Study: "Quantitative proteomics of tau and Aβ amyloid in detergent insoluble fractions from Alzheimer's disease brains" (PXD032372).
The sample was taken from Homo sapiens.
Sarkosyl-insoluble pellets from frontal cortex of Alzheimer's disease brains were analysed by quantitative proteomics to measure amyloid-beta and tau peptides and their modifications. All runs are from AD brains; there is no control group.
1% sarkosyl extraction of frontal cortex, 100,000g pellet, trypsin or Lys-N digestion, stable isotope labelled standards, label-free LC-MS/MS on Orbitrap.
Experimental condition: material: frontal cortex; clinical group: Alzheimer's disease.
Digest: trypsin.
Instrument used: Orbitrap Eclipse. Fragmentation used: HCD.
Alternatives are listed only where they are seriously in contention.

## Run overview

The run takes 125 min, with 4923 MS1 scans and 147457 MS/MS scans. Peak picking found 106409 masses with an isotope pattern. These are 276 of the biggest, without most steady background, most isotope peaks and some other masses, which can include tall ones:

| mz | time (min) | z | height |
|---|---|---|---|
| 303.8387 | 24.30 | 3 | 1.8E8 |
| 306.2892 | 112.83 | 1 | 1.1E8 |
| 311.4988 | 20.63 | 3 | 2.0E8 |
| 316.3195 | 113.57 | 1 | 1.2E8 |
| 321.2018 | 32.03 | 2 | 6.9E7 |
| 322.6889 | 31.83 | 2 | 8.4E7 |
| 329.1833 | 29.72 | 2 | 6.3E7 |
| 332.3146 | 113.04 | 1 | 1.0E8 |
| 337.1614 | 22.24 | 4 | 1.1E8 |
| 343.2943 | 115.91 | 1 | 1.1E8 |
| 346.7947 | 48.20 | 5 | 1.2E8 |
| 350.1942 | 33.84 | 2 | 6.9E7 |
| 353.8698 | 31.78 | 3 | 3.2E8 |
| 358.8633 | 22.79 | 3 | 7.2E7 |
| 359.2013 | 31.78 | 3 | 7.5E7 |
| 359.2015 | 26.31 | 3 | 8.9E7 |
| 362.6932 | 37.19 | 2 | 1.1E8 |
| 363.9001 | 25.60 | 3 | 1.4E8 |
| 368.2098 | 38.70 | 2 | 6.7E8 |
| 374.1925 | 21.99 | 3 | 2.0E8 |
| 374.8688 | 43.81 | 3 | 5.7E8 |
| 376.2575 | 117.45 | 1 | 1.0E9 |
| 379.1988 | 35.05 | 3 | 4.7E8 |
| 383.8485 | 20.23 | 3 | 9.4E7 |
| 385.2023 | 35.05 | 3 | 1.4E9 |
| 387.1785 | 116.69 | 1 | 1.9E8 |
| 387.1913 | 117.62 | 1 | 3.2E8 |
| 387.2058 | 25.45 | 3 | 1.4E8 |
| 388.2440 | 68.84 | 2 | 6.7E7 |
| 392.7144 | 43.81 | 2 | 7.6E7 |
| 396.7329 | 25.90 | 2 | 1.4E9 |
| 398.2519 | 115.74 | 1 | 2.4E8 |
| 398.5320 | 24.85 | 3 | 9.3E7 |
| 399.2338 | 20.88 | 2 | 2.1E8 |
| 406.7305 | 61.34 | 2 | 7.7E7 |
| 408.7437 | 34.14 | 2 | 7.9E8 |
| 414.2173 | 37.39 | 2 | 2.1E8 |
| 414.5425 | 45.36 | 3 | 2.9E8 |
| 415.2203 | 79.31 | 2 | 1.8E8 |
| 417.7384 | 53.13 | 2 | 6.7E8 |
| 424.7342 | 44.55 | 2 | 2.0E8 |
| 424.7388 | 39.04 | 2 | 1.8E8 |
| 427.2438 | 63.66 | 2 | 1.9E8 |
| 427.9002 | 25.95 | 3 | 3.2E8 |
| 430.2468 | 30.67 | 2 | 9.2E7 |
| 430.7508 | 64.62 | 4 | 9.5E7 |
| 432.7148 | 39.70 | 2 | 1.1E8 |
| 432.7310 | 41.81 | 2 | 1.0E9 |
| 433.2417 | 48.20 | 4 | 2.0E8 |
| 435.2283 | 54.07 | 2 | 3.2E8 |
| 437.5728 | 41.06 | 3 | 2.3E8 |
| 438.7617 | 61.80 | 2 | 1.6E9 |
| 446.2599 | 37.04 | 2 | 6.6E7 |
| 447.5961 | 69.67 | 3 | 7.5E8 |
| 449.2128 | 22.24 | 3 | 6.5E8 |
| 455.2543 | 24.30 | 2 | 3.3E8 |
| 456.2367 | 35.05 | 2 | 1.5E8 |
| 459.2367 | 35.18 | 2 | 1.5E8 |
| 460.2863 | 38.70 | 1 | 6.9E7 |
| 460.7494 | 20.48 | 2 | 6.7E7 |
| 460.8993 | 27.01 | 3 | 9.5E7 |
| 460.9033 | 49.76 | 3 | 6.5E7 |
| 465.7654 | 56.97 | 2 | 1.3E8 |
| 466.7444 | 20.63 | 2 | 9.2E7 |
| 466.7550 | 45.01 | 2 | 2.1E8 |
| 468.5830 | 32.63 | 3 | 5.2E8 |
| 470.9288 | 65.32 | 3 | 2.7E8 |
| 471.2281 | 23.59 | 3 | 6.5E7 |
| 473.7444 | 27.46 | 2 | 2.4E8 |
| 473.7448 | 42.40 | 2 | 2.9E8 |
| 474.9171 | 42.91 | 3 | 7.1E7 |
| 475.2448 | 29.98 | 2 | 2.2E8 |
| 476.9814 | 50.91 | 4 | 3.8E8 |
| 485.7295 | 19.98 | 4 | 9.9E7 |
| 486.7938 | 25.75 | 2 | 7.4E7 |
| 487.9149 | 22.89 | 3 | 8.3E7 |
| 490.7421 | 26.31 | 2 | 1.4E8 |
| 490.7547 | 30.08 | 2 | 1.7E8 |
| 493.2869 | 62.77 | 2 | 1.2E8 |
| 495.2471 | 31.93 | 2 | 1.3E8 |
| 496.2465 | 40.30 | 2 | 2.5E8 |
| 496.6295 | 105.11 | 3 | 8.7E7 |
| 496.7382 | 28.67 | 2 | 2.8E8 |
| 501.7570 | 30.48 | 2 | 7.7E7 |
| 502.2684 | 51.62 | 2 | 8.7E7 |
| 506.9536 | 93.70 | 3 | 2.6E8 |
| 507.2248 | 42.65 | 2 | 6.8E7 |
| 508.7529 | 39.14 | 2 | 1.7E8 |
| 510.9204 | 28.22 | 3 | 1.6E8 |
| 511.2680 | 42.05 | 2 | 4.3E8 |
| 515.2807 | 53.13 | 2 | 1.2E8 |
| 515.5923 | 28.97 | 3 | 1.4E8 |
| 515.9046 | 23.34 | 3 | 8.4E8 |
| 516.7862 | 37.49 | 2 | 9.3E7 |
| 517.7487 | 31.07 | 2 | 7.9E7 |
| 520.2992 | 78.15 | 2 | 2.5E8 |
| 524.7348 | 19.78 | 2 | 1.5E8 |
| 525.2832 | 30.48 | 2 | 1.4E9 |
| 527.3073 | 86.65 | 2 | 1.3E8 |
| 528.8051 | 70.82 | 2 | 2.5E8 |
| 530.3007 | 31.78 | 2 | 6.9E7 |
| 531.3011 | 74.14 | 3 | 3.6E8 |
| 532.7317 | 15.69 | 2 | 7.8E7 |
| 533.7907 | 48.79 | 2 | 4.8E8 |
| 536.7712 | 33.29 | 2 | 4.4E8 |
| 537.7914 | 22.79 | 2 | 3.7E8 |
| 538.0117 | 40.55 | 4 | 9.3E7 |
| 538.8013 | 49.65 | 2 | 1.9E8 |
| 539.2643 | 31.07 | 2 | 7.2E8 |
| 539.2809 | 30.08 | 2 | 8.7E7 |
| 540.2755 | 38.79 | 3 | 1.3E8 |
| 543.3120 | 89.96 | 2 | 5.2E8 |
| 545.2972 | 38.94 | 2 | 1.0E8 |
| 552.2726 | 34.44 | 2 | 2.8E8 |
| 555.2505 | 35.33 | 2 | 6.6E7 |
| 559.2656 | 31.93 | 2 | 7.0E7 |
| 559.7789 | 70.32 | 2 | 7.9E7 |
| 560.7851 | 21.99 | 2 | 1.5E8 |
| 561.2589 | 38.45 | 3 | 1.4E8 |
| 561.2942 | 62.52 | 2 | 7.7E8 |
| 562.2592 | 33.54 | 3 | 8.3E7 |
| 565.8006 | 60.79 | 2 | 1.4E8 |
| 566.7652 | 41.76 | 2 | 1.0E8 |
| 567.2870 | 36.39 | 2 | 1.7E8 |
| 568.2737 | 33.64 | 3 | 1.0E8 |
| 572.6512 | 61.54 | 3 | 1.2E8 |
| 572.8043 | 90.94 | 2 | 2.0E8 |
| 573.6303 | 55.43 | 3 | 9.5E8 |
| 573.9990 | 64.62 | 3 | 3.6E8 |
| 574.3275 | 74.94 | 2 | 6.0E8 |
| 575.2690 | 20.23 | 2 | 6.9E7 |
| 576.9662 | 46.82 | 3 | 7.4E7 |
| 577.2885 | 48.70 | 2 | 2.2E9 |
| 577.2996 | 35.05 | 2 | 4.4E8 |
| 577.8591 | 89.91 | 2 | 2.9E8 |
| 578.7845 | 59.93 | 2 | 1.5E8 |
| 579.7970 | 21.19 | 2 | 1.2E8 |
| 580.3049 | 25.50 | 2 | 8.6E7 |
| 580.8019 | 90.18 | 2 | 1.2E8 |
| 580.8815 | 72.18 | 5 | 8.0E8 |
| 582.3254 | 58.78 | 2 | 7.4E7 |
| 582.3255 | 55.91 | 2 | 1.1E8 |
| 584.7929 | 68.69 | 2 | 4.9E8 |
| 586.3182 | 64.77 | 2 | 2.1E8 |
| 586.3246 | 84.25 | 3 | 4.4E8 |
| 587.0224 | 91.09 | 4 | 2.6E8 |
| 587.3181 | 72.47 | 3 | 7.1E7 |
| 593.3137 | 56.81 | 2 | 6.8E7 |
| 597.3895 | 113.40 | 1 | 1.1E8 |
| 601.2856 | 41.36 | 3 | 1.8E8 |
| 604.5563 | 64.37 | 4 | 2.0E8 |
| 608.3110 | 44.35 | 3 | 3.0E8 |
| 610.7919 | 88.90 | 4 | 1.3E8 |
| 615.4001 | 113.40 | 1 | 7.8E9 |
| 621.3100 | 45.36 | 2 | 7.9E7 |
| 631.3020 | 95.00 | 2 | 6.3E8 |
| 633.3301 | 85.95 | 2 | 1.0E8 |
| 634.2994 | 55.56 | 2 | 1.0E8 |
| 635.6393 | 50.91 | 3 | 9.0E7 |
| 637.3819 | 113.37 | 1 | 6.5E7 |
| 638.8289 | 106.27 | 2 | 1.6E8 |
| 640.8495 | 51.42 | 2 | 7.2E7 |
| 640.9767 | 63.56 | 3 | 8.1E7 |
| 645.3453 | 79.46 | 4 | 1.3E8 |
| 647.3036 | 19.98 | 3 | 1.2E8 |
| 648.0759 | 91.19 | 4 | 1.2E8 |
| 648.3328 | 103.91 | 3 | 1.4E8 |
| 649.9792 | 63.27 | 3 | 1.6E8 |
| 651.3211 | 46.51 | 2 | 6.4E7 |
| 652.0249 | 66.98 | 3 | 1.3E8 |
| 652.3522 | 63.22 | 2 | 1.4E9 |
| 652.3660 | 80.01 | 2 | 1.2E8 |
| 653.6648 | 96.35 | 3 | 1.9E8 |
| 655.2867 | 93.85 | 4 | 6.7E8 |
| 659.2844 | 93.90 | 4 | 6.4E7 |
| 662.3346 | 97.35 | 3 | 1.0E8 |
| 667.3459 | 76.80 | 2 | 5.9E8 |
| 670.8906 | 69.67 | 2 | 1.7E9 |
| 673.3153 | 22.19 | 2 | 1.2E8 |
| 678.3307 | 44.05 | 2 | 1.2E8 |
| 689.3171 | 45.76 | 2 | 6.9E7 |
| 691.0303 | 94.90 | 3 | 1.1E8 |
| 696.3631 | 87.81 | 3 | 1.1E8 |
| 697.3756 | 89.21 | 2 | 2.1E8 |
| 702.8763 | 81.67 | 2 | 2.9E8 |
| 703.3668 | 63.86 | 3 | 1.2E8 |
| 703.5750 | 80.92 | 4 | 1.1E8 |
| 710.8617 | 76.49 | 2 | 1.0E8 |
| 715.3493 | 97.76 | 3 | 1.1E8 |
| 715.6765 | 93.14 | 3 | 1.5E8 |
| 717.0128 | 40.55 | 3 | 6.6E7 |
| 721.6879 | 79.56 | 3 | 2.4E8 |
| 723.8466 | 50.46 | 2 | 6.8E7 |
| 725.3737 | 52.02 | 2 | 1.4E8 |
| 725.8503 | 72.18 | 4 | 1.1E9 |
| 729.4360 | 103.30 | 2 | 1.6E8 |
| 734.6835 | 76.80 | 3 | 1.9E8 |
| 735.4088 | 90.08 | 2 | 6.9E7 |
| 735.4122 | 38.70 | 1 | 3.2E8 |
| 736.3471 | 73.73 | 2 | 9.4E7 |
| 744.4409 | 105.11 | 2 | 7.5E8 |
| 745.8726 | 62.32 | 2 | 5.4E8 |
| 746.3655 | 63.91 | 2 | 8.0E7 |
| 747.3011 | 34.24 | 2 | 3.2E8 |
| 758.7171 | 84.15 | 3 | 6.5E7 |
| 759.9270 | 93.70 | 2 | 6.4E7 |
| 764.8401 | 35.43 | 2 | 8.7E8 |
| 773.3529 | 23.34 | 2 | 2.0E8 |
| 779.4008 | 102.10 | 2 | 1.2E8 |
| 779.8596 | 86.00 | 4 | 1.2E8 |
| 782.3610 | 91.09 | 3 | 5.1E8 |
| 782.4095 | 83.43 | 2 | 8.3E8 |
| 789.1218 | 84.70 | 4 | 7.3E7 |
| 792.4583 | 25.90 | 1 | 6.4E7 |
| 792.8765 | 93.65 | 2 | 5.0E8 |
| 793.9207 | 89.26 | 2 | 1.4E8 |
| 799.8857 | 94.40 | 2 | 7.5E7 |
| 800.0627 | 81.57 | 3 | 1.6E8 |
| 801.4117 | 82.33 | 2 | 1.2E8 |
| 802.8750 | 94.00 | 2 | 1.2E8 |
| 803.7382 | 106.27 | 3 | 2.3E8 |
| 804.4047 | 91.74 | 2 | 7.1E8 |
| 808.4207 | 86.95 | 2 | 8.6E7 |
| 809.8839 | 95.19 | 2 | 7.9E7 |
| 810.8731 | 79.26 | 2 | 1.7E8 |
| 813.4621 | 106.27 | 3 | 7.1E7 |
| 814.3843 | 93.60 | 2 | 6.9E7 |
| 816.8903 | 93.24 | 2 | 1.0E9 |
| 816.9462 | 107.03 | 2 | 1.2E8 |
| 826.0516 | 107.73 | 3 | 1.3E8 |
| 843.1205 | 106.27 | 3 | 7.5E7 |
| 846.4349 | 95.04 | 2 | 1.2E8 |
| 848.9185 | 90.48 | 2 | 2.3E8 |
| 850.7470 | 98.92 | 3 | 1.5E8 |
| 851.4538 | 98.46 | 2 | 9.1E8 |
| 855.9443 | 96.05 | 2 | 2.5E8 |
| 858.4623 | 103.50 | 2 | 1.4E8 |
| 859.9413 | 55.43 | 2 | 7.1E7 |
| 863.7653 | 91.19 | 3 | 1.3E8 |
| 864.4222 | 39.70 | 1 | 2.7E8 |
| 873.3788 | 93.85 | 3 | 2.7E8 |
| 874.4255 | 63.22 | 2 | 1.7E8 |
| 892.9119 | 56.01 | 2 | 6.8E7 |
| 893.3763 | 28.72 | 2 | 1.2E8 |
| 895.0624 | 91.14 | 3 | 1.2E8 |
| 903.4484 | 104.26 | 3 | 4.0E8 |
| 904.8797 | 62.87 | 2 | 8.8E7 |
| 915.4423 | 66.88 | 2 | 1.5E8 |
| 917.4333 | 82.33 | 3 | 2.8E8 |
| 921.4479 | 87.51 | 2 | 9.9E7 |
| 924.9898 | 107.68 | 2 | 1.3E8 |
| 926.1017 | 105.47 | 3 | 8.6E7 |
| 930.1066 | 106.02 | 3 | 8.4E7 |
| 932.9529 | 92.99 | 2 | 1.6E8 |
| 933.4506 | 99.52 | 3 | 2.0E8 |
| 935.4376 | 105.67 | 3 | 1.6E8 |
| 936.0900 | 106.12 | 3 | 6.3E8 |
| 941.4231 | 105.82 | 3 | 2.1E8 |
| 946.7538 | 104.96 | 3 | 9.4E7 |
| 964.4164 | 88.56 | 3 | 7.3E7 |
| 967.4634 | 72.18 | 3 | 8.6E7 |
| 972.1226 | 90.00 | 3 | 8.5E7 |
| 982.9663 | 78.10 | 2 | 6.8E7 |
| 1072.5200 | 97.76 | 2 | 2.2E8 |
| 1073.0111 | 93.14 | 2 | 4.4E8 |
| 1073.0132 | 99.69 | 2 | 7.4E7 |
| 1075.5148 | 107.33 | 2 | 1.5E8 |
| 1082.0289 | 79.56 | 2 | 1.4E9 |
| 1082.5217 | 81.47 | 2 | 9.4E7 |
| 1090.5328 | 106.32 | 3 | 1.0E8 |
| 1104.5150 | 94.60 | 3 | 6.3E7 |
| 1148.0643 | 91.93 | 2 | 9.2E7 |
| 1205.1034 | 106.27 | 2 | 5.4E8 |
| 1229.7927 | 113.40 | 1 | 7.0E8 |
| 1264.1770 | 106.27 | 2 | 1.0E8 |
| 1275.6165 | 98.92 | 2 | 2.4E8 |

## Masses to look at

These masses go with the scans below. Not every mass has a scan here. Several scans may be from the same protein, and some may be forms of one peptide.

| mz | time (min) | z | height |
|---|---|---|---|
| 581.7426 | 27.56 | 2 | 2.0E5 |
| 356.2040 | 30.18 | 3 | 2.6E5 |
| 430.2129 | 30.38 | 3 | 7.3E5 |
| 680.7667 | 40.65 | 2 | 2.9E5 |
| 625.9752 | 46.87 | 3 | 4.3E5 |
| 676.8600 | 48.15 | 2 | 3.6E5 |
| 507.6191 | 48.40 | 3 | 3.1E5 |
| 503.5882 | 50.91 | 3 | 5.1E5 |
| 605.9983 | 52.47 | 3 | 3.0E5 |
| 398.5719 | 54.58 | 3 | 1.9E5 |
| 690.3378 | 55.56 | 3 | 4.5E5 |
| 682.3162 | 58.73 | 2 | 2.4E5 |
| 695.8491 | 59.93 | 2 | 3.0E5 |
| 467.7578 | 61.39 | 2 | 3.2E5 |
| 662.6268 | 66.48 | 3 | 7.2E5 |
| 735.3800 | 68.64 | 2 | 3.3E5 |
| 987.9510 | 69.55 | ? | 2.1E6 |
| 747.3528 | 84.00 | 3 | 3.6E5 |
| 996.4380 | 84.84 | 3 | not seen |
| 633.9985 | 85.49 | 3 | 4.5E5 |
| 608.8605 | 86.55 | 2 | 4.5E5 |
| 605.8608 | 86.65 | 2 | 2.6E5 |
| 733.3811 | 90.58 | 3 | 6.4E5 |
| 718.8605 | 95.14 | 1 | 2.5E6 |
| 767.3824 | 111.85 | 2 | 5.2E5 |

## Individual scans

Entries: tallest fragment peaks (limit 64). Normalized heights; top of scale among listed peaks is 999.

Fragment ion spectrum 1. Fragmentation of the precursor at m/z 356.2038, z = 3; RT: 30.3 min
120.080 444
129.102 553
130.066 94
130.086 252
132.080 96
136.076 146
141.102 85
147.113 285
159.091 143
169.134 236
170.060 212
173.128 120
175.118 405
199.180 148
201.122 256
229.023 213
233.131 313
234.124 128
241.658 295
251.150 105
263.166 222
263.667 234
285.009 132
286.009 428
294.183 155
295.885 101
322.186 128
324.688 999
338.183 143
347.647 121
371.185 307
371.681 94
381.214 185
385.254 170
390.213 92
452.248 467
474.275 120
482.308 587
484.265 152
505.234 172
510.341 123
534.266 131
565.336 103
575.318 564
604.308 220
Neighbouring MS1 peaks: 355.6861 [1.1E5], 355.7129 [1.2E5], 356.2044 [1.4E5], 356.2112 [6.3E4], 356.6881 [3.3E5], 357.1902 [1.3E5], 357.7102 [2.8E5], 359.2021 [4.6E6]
Annotation: 175.118 = y1 +R, 390.213 = y3 +QS, 505.234 = y4 +D, 604.308 = y5 +V, 371.185 = y6++ +H, 484.265 = y8++ +IL
Possible identities: {"VILHVDQSR": "90%"}

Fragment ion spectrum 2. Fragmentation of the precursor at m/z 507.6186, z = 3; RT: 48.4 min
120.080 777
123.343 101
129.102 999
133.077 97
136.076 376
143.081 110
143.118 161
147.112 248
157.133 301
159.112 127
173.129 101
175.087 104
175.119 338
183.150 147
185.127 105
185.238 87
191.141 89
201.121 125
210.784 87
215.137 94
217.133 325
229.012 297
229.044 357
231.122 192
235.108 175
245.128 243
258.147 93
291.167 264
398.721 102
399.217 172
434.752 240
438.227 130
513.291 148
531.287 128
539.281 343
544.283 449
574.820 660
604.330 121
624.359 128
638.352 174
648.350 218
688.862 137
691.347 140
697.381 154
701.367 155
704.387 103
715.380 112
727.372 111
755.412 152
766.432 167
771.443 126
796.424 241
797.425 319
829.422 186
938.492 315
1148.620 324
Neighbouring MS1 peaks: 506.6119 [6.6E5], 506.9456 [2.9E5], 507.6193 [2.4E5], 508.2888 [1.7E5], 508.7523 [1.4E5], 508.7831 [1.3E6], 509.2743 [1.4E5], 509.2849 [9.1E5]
Annotation: 147.112 = y1 +K, 291.167 = y3 +SG, 438.227 = y4 +F, 539.281 = y5 +T, 638.352 = y6 +V, 766.432 = y7 +K, 938.492 = y9 +GD, 1148.620 = y11 +PI, 574.820 = y11++, 648.350 = y12++ +F, 755.412 = b7, 129.102 = y1-H2O, 120.080 = imm(F)
Possible identities: {"KPFPIGDKVTFSGK": "99%"}

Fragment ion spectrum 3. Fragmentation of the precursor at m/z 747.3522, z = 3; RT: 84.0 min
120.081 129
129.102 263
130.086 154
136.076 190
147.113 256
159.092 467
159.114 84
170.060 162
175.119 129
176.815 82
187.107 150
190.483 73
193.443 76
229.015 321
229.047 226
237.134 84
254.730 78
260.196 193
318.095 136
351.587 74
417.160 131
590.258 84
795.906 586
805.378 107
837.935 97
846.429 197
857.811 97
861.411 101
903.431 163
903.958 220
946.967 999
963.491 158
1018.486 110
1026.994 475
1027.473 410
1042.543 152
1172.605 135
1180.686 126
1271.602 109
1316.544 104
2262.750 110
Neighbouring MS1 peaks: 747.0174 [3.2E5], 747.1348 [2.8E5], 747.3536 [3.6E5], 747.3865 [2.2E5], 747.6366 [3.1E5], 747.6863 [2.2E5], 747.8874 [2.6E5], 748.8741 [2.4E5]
Annotation: no assignments
Possible identities: no reliable match

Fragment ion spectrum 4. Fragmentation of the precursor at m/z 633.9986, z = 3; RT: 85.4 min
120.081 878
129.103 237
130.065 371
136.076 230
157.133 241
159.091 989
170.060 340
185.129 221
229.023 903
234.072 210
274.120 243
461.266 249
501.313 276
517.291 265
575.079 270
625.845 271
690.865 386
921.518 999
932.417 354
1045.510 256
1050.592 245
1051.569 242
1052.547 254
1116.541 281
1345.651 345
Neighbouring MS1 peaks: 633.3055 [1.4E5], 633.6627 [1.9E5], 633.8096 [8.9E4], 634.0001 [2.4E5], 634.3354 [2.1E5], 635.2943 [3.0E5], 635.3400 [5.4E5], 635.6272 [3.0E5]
Annotation: 932.417 = y8, 1045.510 = y9 +L, 1116.541 = y10 +A, 1345.651 = y12 +TQ, 185.129 = b2 +LA, 157.133 = a2, 120.081 = imm(F)
Possible identities: {"LAGSLLTQALESHAEGFR": "90%"}

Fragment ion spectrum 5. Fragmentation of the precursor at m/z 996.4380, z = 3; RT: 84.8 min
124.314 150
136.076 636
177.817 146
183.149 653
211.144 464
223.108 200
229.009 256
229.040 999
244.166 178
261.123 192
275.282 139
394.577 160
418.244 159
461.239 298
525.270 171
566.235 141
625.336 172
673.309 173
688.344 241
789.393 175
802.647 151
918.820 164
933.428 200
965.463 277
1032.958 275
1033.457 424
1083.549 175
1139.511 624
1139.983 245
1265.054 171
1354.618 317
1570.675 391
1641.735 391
Annotation: 244.166 = y2 +PK, 525.270 = y5 +HGS, 688.344 = y6 +Y, 789.393 = y7 +T, 1354.618 = y11, 1570.675 = y13 +SE, 1641.735 = y14 +A, 1032.958 = y17++ +PYY, 461.239 = b4, 223.108 = a2, 136.076 = imm(Y), 1033.457 = y17++ iso1
Possible identities: {"YSPIYSPDPYYASESEYWTYHGSPK": "90%"}

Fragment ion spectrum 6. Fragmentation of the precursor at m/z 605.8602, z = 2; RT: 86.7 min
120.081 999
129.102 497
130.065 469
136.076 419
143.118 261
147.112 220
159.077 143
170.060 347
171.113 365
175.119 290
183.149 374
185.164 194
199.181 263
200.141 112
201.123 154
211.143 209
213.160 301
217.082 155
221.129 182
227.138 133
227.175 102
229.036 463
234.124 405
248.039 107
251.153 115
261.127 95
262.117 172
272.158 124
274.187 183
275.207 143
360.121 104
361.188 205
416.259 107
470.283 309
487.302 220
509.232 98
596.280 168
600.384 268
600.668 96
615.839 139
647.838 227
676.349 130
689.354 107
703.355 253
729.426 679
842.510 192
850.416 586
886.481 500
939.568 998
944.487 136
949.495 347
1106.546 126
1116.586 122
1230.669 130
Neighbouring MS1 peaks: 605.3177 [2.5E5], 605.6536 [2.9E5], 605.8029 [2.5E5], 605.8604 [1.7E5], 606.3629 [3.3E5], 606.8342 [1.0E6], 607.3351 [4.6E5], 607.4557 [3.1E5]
Annotation: 175.119 = y1 +R, 416.259 = y3 +LQ, 487.302 = y4 +A, 600.384 = y5 +L, 729.426 = y6 +E, 842.510 = y7 +L, 939.568 = y8 +P, 470.283 = y8++, 171.113 = b2 +GL, 272.158 = b3 +T, 143.118 = a2
Possible identities: {"GLTPLELALQR": "99%"}
Looks chimeric with: NFVFWQDVR/2 at m/z 605.80, with 262.117 = b2, 274.187 = y2, 361.188 = b3, 703.355 = y5, 850.416 = y6, 949.495 = y7

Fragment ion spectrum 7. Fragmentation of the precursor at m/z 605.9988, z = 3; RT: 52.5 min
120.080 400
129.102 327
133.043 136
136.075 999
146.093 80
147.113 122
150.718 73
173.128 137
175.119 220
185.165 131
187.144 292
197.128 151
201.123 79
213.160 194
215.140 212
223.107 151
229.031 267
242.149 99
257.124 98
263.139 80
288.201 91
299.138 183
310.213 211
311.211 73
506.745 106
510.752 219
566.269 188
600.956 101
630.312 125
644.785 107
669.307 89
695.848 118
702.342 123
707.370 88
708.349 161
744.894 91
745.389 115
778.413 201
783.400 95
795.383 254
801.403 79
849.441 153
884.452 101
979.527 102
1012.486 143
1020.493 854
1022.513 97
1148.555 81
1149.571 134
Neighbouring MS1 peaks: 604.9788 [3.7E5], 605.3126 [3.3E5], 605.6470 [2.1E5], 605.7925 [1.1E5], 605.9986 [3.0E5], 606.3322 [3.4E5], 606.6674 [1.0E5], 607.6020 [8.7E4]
Annotation: 175.119 = y1 +R, 708.349 = y7, 795.383 = y8 +S, 1020.493 = y10 +PQ, 510.752 = y10++, 1148.555 = y11 +Q, 744.894 = y14++ +VLQ, 215.140 = b2 +IT, 566.269 = y11-NH3++, 197.128 = b2-H2O, 310.213 = b3-H2O, 187.144 = a2, 745.389 = y14++ iso1
Possible identities: {"ITLVLQQPQSGGPQGHR": "90%"}

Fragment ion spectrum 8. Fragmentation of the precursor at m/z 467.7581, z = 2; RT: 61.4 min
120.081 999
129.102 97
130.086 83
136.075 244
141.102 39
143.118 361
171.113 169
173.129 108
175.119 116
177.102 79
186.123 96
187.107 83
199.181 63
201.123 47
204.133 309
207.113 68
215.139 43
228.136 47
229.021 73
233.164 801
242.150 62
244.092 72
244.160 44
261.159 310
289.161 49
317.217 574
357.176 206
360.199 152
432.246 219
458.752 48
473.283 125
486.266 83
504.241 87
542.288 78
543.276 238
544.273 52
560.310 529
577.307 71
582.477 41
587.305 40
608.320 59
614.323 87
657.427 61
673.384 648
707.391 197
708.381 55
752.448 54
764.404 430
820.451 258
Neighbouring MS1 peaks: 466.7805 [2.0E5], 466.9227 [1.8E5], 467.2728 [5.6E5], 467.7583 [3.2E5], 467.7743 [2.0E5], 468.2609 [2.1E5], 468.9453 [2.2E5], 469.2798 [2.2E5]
Annotation: 175.119 = y1 +R, 289.161 = y3 +GG, 360.199 = y4 +A, 473.283 = y5 +I, 560.310 = y6 +S, 764.404 = y8 +GF, 171.113 = b2 +GL, 228.136 = b3 +G, 143.118 = a2, 458.752 = precursor-H2O++, 242.150 = internal IAG, 120.081 = imm(F)
Possible identities: {"GLGFSIAGGR": "99%"}

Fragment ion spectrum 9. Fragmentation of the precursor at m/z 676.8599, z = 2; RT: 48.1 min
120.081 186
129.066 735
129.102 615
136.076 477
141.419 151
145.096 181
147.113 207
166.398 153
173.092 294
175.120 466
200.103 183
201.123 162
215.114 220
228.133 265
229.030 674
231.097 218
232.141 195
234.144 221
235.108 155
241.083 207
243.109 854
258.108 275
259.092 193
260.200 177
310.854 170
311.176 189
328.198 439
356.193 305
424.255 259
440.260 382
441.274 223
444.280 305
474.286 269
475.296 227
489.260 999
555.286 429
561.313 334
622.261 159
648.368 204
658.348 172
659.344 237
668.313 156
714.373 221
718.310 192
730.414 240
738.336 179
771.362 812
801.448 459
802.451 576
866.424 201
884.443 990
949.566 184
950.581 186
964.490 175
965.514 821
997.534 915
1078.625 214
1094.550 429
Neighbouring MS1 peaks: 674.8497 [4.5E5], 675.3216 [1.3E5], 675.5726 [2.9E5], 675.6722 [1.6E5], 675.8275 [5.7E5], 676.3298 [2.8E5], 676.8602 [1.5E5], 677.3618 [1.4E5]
Annotation: 147.113 = y1 +K, 555.286 = y5, 771.362 = y7 +TD, 884.443 = y8 +L, 997.534 = y9 +L, 129.066 = b2 +GA, 243.109 = b3 +N, 356.193 = b4 +I, 129.102 = y1-H2O, 215.114 = a3, 328.198 = a4
Possible identities: {"GANILLTDHGDVK": "98%"}

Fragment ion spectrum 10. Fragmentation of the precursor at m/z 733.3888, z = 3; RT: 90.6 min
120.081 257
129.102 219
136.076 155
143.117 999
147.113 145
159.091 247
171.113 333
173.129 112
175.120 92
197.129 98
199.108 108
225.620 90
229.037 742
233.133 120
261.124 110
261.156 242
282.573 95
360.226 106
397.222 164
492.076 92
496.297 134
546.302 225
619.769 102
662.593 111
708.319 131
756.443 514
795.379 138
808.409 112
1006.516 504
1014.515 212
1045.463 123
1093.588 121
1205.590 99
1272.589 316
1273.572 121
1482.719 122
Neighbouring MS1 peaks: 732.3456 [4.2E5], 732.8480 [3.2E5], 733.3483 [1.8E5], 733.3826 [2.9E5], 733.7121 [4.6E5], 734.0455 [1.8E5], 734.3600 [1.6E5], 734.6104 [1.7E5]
Annotation: no assignments
Possible identities: unidentified

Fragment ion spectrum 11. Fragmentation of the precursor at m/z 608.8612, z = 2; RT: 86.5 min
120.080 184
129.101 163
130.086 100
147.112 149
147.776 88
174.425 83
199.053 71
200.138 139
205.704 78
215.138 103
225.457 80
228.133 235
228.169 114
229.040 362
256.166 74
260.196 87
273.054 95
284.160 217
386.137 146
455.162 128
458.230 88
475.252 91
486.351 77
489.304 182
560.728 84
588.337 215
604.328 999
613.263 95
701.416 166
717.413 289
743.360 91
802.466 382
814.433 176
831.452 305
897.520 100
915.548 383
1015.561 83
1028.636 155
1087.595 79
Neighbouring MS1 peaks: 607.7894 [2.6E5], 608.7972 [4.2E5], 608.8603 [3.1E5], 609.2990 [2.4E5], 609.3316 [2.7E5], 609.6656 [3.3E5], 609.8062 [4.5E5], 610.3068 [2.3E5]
Annotation: 147.112 = y1 +K, 475.252 = y4 +QEA, 588.337 = y5 +I, 701.416 = y6 +L, 802.466 = y7 +T, 915.548 = y8 +L, 1028.636 = y9 +I, 129.101 = y1-H2O, 130.086 = y1-NH3, 200.138 = y2-H2O, 458.230 = y4-NH3, 284.160 = b3-H2O
Possible identities: {"STILTLIQEAK": "99%"}

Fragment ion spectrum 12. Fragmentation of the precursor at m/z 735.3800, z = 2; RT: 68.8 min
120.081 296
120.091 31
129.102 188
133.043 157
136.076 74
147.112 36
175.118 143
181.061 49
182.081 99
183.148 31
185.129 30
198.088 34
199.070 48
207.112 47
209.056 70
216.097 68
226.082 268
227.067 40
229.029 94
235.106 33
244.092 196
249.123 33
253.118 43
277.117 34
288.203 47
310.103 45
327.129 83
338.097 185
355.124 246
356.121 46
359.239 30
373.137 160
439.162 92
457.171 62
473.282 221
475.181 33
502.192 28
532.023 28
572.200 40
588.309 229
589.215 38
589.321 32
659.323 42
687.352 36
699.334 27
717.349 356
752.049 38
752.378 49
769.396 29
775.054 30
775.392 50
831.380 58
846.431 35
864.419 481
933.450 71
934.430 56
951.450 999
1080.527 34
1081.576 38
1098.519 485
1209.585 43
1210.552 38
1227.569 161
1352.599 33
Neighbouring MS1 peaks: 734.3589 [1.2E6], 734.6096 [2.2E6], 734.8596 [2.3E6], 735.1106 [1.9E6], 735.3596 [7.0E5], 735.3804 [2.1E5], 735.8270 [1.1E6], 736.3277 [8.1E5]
Annotation: no assignments
Possible identities: no peptide assigned
A peptide near this m/z would explain some peaks: ENEFSFEDNAIR/2 at m/z 735.83, with 175.118 = y1, 244.092 = b2, 288.203 = y2, 359.239 = y3, 373.137 = b3, 473.282 = y4, 588.309 = y5, 717.349 = y6, 864.419 = y7, 951.450 = y8, 1098.519 = y9, 1227.569 = y10

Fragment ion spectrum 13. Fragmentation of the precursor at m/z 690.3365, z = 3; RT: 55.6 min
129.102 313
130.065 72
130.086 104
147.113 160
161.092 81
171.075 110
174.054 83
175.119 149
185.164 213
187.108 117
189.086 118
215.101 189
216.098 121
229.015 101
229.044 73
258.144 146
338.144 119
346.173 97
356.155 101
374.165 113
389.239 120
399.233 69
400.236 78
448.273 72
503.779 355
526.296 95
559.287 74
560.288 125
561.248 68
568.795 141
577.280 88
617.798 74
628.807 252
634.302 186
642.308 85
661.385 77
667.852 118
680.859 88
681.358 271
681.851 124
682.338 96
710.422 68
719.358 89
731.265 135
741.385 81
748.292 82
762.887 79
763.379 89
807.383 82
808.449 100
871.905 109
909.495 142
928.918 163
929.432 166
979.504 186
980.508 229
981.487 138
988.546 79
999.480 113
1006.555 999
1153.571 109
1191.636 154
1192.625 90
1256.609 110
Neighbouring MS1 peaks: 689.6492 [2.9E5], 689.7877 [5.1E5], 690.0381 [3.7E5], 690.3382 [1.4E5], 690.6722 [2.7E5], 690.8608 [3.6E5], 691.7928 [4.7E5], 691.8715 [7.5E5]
Annotation: 147.113 = y1 +K, 1256.609 = y11, 628.807 = y11++, 807.383 = y14++ +DEL, 871.905 = y15++ +E, 928.918 = y16++ +N, 129.102 = y1-H2O, 130.086 = y1-NH3, 258.144 = y2-H2O, 185.164 = a2
Possible identities: {"VLNEDELPSVRPEEEGEK": "90%"}
Looks chimeric with: STGGAPTFNVTVTK/2 at m/z 690.36, with 189.086 = b2, 374.165 = b5, 448.273 = y4, 661.385 = y6, 808.449 = y7, 909.495 = y8, 1006.555 = y9, 1191.636 = y12

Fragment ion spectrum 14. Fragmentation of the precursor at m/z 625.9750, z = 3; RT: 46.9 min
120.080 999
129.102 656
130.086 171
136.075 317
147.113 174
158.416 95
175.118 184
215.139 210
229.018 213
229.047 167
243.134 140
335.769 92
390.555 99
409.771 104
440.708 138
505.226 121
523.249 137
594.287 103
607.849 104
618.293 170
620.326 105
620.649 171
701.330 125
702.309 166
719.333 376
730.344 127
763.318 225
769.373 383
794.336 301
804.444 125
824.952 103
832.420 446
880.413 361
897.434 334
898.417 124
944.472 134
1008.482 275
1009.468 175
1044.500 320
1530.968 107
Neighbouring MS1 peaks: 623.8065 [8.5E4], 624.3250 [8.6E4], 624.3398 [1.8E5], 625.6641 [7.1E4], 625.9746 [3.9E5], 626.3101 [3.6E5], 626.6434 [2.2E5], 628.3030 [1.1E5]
Annotation: 147.113 = y1 +K, 769.373 = y6, 897.434 = y7 +Q, 1044.500 = y8 +F, 618.293 = b5, 719.333 = b6 +T, 832.420 = b7 +L, 129.102 = y1-H2O, 130.086 = y1-NH3, 880.413 = y7-NH3, 440.708 = y7-NH3++, 701.330 = b6-H2O, 702.309 = b6-NH3, 215.139 = internal TL, 120.080 = imm(F), 136.075 = imm(Y)
Possible identities: {"KYNPDTLFQDESYKK": "90%"}

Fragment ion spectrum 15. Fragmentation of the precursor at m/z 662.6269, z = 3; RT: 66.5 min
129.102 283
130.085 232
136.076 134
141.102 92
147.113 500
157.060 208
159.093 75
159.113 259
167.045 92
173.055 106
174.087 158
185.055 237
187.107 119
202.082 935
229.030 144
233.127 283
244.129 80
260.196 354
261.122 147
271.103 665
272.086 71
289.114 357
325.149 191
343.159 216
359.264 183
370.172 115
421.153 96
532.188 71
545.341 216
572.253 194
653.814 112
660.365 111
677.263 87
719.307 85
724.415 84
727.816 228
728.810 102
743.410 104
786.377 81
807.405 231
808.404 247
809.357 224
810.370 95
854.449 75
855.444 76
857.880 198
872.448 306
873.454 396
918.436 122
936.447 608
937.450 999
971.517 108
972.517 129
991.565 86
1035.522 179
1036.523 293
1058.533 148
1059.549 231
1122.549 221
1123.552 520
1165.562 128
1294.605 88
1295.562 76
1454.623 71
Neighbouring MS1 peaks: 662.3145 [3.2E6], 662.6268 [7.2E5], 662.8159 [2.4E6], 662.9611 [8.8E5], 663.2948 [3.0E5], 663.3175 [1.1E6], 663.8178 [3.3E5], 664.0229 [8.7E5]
Annotation: 147.113 = y1 +K, 260.196 = y2 +I, 159.113 = y3++ +G, 1165.562 = y10, 1294.605 = y11 +E, 1454.623 = y12 +C(+57.02), 727.816 = y12++, 809.357 = y13++ +Y, 857.880 = y14++ +P, 572.253 = y14+++, 173.055 = b2 +DG, 129.102 = y1-H2O, 130.085 = y1-NH3, 719.307 = y12-NH3++, 244.129 = a3, 136.076 = imm(Y)
Possible identities: {"DGVPYC(+57.02)ESDYHAQFGIK": "99%"}
Looks chimeric with: SNSVEM(+15.99)DWVLK/2 at m/z 662.31, with 202.082 = b2, 289.114 = b3, 359.264 = y3, 545.341 = y4, 807.405 = y6, 936.447 = y7, 1035.522 = y8, 1122.549 = y9

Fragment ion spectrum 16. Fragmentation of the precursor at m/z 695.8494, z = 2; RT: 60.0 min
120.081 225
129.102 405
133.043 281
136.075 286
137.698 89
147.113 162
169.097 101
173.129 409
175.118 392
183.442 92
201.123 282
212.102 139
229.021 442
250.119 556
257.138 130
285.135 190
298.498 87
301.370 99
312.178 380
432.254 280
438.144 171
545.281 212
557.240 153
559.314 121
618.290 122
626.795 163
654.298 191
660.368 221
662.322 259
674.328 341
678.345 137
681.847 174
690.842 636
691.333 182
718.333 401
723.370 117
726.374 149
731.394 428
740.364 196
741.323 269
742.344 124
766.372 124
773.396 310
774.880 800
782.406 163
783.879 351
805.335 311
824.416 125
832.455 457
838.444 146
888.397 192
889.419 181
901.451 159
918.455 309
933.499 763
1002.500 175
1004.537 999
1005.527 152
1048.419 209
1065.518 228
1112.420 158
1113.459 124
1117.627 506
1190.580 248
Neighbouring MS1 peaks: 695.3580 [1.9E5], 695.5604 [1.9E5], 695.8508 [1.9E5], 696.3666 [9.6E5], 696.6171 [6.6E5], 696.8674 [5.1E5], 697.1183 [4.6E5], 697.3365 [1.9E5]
Annotation: 175.118 = y1 +R, 545.281 = y4 +SPW, 674.328 = y5 +E, 773.396 = y6 +V, 901.451 = y7 +Q, 1002.500 = y8 +T, 1190.580 = y10 +ST, 201.123 = b2 +SL, 173.129 = a2
Possible identities: {"SLSTTQVESPWR": "90%"}
Looks chimeric with: HFNTGPKPNSTAAGVSVIATTALDKER/4 at m/z 696.37, with 285.135 = b2, 432.254 = y3, 654.298 = b6, 660.368 = y5, 832.455 = y7, 933.499 = y8, 1004.537 = y9, 1117.627 = y10

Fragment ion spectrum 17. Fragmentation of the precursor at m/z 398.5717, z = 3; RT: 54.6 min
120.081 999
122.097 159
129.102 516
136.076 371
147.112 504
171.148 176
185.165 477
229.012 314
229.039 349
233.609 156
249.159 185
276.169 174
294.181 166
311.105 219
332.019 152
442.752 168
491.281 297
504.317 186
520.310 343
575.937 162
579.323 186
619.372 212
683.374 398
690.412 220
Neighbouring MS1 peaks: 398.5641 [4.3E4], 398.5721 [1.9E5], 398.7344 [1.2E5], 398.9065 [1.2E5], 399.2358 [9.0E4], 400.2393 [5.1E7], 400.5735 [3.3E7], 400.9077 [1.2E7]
Annotation: 147.112 = y1 +K, 294.181 = y2 +F, 504.317 = y4 +PL, 690.412 = y6 +SV, 442.752 = y8++ +GH, 491.281 = y9++ +P, 129.102 = y1-H2O, 276.169 = y2-H2O, 185.165 = a2, 120.081 = imm(F)
Possible identities: {"VLPGHSVPLFK": "99%"}

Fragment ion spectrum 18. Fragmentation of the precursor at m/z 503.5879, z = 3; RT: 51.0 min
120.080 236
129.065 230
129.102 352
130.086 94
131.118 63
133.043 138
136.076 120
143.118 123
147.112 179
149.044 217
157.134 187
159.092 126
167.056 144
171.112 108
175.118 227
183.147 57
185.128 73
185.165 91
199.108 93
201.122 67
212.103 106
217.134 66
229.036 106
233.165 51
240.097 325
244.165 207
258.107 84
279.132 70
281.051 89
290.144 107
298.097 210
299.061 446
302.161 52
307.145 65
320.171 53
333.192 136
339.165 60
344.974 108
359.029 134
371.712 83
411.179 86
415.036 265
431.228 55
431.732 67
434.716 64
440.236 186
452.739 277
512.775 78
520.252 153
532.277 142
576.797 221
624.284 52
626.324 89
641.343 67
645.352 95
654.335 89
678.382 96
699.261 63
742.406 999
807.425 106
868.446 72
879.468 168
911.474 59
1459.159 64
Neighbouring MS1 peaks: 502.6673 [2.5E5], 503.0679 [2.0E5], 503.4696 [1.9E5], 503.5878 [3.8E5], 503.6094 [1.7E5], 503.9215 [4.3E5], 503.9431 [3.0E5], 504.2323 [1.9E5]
Annotation: 175.118 = y1 +R, 290.144 = y2 +D, 532.277 = y4 +LE, 645.352 = y5 +L, 742.406 = y6 +P, 371.712 = y6++, 879.468 = y7 +H, 440.236 = y7++, 520.252 = y8++ +C(+57.02), 576.797 = y9++ +L, 626.324 = y10++ +V, 258.107 = b2 +EQ, 431.228 = y7-H2O++, 431.732 = y7-NH3++, 240.097 = b2-H2O, 339.165 = b3-H2O, 411.179 = internal LC(+57.02)H, 133.043 = imm(C(cam))
Possible identities: {"EQVLC(+57.02)HPLLEDR": "99%"}

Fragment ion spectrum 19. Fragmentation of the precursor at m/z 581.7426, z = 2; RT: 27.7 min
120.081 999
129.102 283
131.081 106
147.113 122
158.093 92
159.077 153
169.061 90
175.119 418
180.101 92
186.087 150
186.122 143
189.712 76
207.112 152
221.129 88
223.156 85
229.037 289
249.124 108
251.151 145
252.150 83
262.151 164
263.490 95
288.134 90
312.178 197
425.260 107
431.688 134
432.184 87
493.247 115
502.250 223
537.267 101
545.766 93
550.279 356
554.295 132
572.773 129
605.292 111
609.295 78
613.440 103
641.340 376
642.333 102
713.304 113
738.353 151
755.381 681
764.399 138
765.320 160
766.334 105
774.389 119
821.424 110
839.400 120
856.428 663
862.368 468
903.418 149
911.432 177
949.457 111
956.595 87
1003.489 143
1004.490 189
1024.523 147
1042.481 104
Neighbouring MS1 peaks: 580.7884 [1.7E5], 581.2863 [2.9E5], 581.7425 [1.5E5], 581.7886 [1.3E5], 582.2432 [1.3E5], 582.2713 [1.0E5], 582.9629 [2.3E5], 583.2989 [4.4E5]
Annotation: 175.119 = y1 +R, 262.151 = y2 +S, 605.292 = y5 +DLD, 765.320 = y6 +C(+57.02), 862.368 = y7 +P, 431.688 = y7++, 186.087 = b2 +AN, 169.061 = b2-NH3, 158.093 = a2
Possible identities: {"ANDPC(+57.02)DLDSR": "99%"}

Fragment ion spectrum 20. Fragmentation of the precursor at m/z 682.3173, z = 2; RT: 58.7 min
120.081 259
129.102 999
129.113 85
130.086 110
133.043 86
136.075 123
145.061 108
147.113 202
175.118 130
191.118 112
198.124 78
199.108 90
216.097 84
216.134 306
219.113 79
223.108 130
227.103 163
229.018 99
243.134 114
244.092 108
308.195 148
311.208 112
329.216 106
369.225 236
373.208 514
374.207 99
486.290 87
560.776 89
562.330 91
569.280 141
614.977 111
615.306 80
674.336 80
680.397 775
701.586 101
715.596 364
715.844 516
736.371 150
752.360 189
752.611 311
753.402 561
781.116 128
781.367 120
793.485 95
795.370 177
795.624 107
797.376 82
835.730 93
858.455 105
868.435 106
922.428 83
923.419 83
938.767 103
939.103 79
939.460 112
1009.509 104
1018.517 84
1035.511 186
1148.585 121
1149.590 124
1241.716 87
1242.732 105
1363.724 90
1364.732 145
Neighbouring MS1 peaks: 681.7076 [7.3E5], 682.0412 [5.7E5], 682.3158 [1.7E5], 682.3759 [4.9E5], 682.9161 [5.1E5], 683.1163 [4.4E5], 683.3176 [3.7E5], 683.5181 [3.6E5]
Annotation: 175.118 = y1 +R, 369.225 = y3 +PP, 753.402 = y6 +PWT, 868.435 = y7 +D, 939.460 = y8 +A, 736.371 = y6-NH3, 922.428 = y8-NH3, 244.092 = b3-H2O, 129.113 = imm(R), 136.075 = imm(Y)
Possible identities: {"SSSYADPWTPPR": "85%"}
Looks chimeric with: SKLEESQPTHLIPPLPEK/3 at m/z 681.71, with 147.113 = y1, 216.134 = b2, 329.216 = b3, 373.208 = y3, 486.290 = y4, 674.336 = b6, 680.397 = y6, 793.485 = y7, 1241.716 = y11, 1363.724 = b12

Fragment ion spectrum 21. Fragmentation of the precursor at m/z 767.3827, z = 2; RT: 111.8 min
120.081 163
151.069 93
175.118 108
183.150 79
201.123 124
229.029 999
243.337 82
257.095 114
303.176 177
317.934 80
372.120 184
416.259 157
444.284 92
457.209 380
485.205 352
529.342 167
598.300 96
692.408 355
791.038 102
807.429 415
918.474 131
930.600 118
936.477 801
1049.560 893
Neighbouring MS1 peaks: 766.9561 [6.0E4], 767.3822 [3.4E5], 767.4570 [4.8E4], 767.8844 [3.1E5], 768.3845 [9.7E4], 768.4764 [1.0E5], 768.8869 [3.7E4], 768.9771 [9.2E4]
Annotation: 175.118 = y1 +R, 303.176 = y2 +Q, 416.259 = y3 +I, 529.342 = y4 +L, 692.408 = y5 +Y, 807.429 = y6 +D, 936.477 = y7 +E, 1049.560 = y8 +L, 257.095 = b2 +C(+39.99)L, 372.120 = b3 +D, 485.205 = b4 +I, 918.474 = y7-H2O, 457.209 = a4
Possible identities: {"C(+39.99)LDILEDYLIQR": "75%"}

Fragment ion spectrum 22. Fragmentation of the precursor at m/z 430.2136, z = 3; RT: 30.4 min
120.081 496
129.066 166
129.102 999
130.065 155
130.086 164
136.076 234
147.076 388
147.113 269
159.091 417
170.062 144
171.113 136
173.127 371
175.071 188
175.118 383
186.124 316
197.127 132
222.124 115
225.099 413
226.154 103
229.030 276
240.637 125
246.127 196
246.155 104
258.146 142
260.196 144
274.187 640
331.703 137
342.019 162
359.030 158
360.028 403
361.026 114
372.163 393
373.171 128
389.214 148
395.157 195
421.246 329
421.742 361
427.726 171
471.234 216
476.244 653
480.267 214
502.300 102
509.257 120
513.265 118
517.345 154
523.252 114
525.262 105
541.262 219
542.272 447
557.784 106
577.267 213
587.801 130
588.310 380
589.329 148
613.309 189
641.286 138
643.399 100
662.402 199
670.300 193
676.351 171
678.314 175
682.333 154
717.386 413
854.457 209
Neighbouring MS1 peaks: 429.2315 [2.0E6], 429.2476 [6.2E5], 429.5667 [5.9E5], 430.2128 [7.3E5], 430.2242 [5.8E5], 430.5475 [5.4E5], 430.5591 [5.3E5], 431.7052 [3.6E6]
Annotation: 175.118 = y1 +R, 274.187 = y2 +V, 389.214 = y3 +D, 502.300 = y4 +L, 717.386 = y6 +SQ, 427.726 = y7++ +H, 509.257 = y8++ +Y, 557.784 = y9++ +P, 175.071 = b2 +SS, 147.076 = a2, 136.076 = imm(Y)
Possible identities: {"SSPYHSQLDVR": "99%"}
Looks chimeric with: KPAEDEWGKTPDAM(+15.99)K/4 at m/z 430.46, with 147.113 = y1, 226.154 = b2, 541.262 = b5, 577.267 = y5, 670.300 = b6, 678.314 = y6

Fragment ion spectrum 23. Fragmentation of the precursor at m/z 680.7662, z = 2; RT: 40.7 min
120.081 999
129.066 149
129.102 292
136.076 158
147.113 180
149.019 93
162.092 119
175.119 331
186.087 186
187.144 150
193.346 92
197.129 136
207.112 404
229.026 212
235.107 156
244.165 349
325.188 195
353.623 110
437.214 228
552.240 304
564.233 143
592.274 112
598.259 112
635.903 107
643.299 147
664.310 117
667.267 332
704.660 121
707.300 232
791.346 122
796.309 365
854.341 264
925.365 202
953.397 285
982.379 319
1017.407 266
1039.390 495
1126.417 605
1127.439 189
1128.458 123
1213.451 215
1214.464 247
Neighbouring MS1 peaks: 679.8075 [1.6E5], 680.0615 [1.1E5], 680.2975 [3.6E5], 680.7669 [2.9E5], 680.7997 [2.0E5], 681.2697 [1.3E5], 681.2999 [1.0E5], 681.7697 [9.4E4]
Annotation: 175.119 = y1 +R, 437.214 = y3 +FD, 552.240 = y4 +D, 667.267 = y5 +D, 796.309 = y6 +E, 982.379 = y8 +GE, 1039.390 = y9 +G, 1126.417 = y10 +S, 1213.451 = y11 +S, 235.107 = b2 +FS, 207.112 = a2, 120.081 = imm(F), 1214.464 = y11 iso1
Possible identities: {"FSSGGEEDDFDR": "99%"}

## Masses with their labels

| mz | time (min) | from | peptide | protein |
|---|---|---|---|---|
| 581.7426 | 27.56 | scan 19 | ANDPC(+57.02)DLDSR | PDZD2 |
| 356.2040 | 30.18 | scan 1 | VILHVDQSR | TOPBP1 |
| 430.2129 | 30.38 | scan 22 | SSPYHSQLDVR | ABLIM3 |
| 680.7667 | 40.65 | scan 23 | FSSGGEEDDFDR | ABLIM3 |
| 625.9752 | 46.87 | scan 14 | KYNPDTLFQDESYKK | CHD8 |
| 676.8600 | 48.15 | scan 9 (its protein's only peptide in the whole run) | GANILLTDHGDVK | MAP4K5 (rests on one peptide) |
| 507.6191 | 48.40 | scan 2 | KPFPIGDKVTFSGK | ABLIM3 |
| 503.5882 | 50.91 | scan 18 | EQVLC(+57.02)HPLLEDR | CHD8 |
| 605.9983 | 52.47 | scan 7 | ITLVLQQPQSGGPQGHR | CHD8 |
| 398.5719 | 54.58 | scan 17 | VLPGHSVPLFK | TOPBP1 |
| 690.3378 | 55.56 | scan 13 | VLNEDELPSVRPEEEGEK | CHD8 |
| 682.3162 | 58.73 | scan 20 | SSSYADPWTPPR | ABLIM3 |
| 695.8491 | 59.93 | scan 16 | SLSTTQVESPWR | PDZD2 |
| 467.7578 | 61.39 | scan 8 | GLGFSIAGGR | PDZD2 |
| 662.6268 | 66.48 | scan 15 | DGVPYC(+57.02)ESDYHAQFGIK | ABLIM3 |
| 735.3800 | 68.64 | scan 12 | unassigned | - |
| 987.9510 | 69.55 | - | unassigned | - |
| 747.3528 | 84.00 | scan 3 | unassigned | - |
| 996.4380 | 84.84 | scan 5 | YSPIYSPDPYYASESEYWTYHGSPK | ABLIM3 |
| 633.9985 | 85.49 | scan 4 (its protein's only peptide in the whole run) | LAGSLLTQALESHAEGFR | MOGS (rests on one peptide) |
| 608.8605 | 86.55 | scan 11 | STILTLIQEAK | PDZD2 |
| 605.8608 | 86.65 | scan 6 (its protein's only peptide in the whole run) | GLTPLELALQR | CDKN2D (rests on one peptide) |
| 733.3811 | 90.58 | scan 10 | unassigned | - |
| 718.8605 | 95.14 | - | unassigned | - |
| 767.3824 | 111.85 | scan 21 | C(+39.99)LDILEDYLIQR (uncertain) | CHD8 (or a close relative), if the peptide is right |

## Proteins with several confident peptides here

- Scans 1 and 17: 2 peptides of DNA topoisomerase 2-binding protein 1 (TOPBP1, Q92547). These scans cover residues 1399-1407 and 1422-1432 of its 1522 residues.
- Scans 2, 5, 15, 20, 22 and 23: 6 peptides of Actin-binding LIM protein 3 (ABLIM3, O94929). These scans cover residues 113-126, 193-209, 408-418, 471-495, 502-513 and 535-546 of its 683 residues.
- Scans 7, 13, 14 and 18: 4 peptides of Chromodomain-helicase-DNA-binding protein 8 (CHD8, Q9HCK8). These scans cover residues 287-303, 483-500, 1554-1568 and 1898-1909 of its 2581 residues. Scan 21 may belong here too.
- Scans 8, 11, 16 and 19: 4 peptides of PDZ domain-containing protein 2 (PDZD2, O15018). These scans cover residues 566-577, 596-605, 1149-1158 and 2601-2611 of its 2839 residues.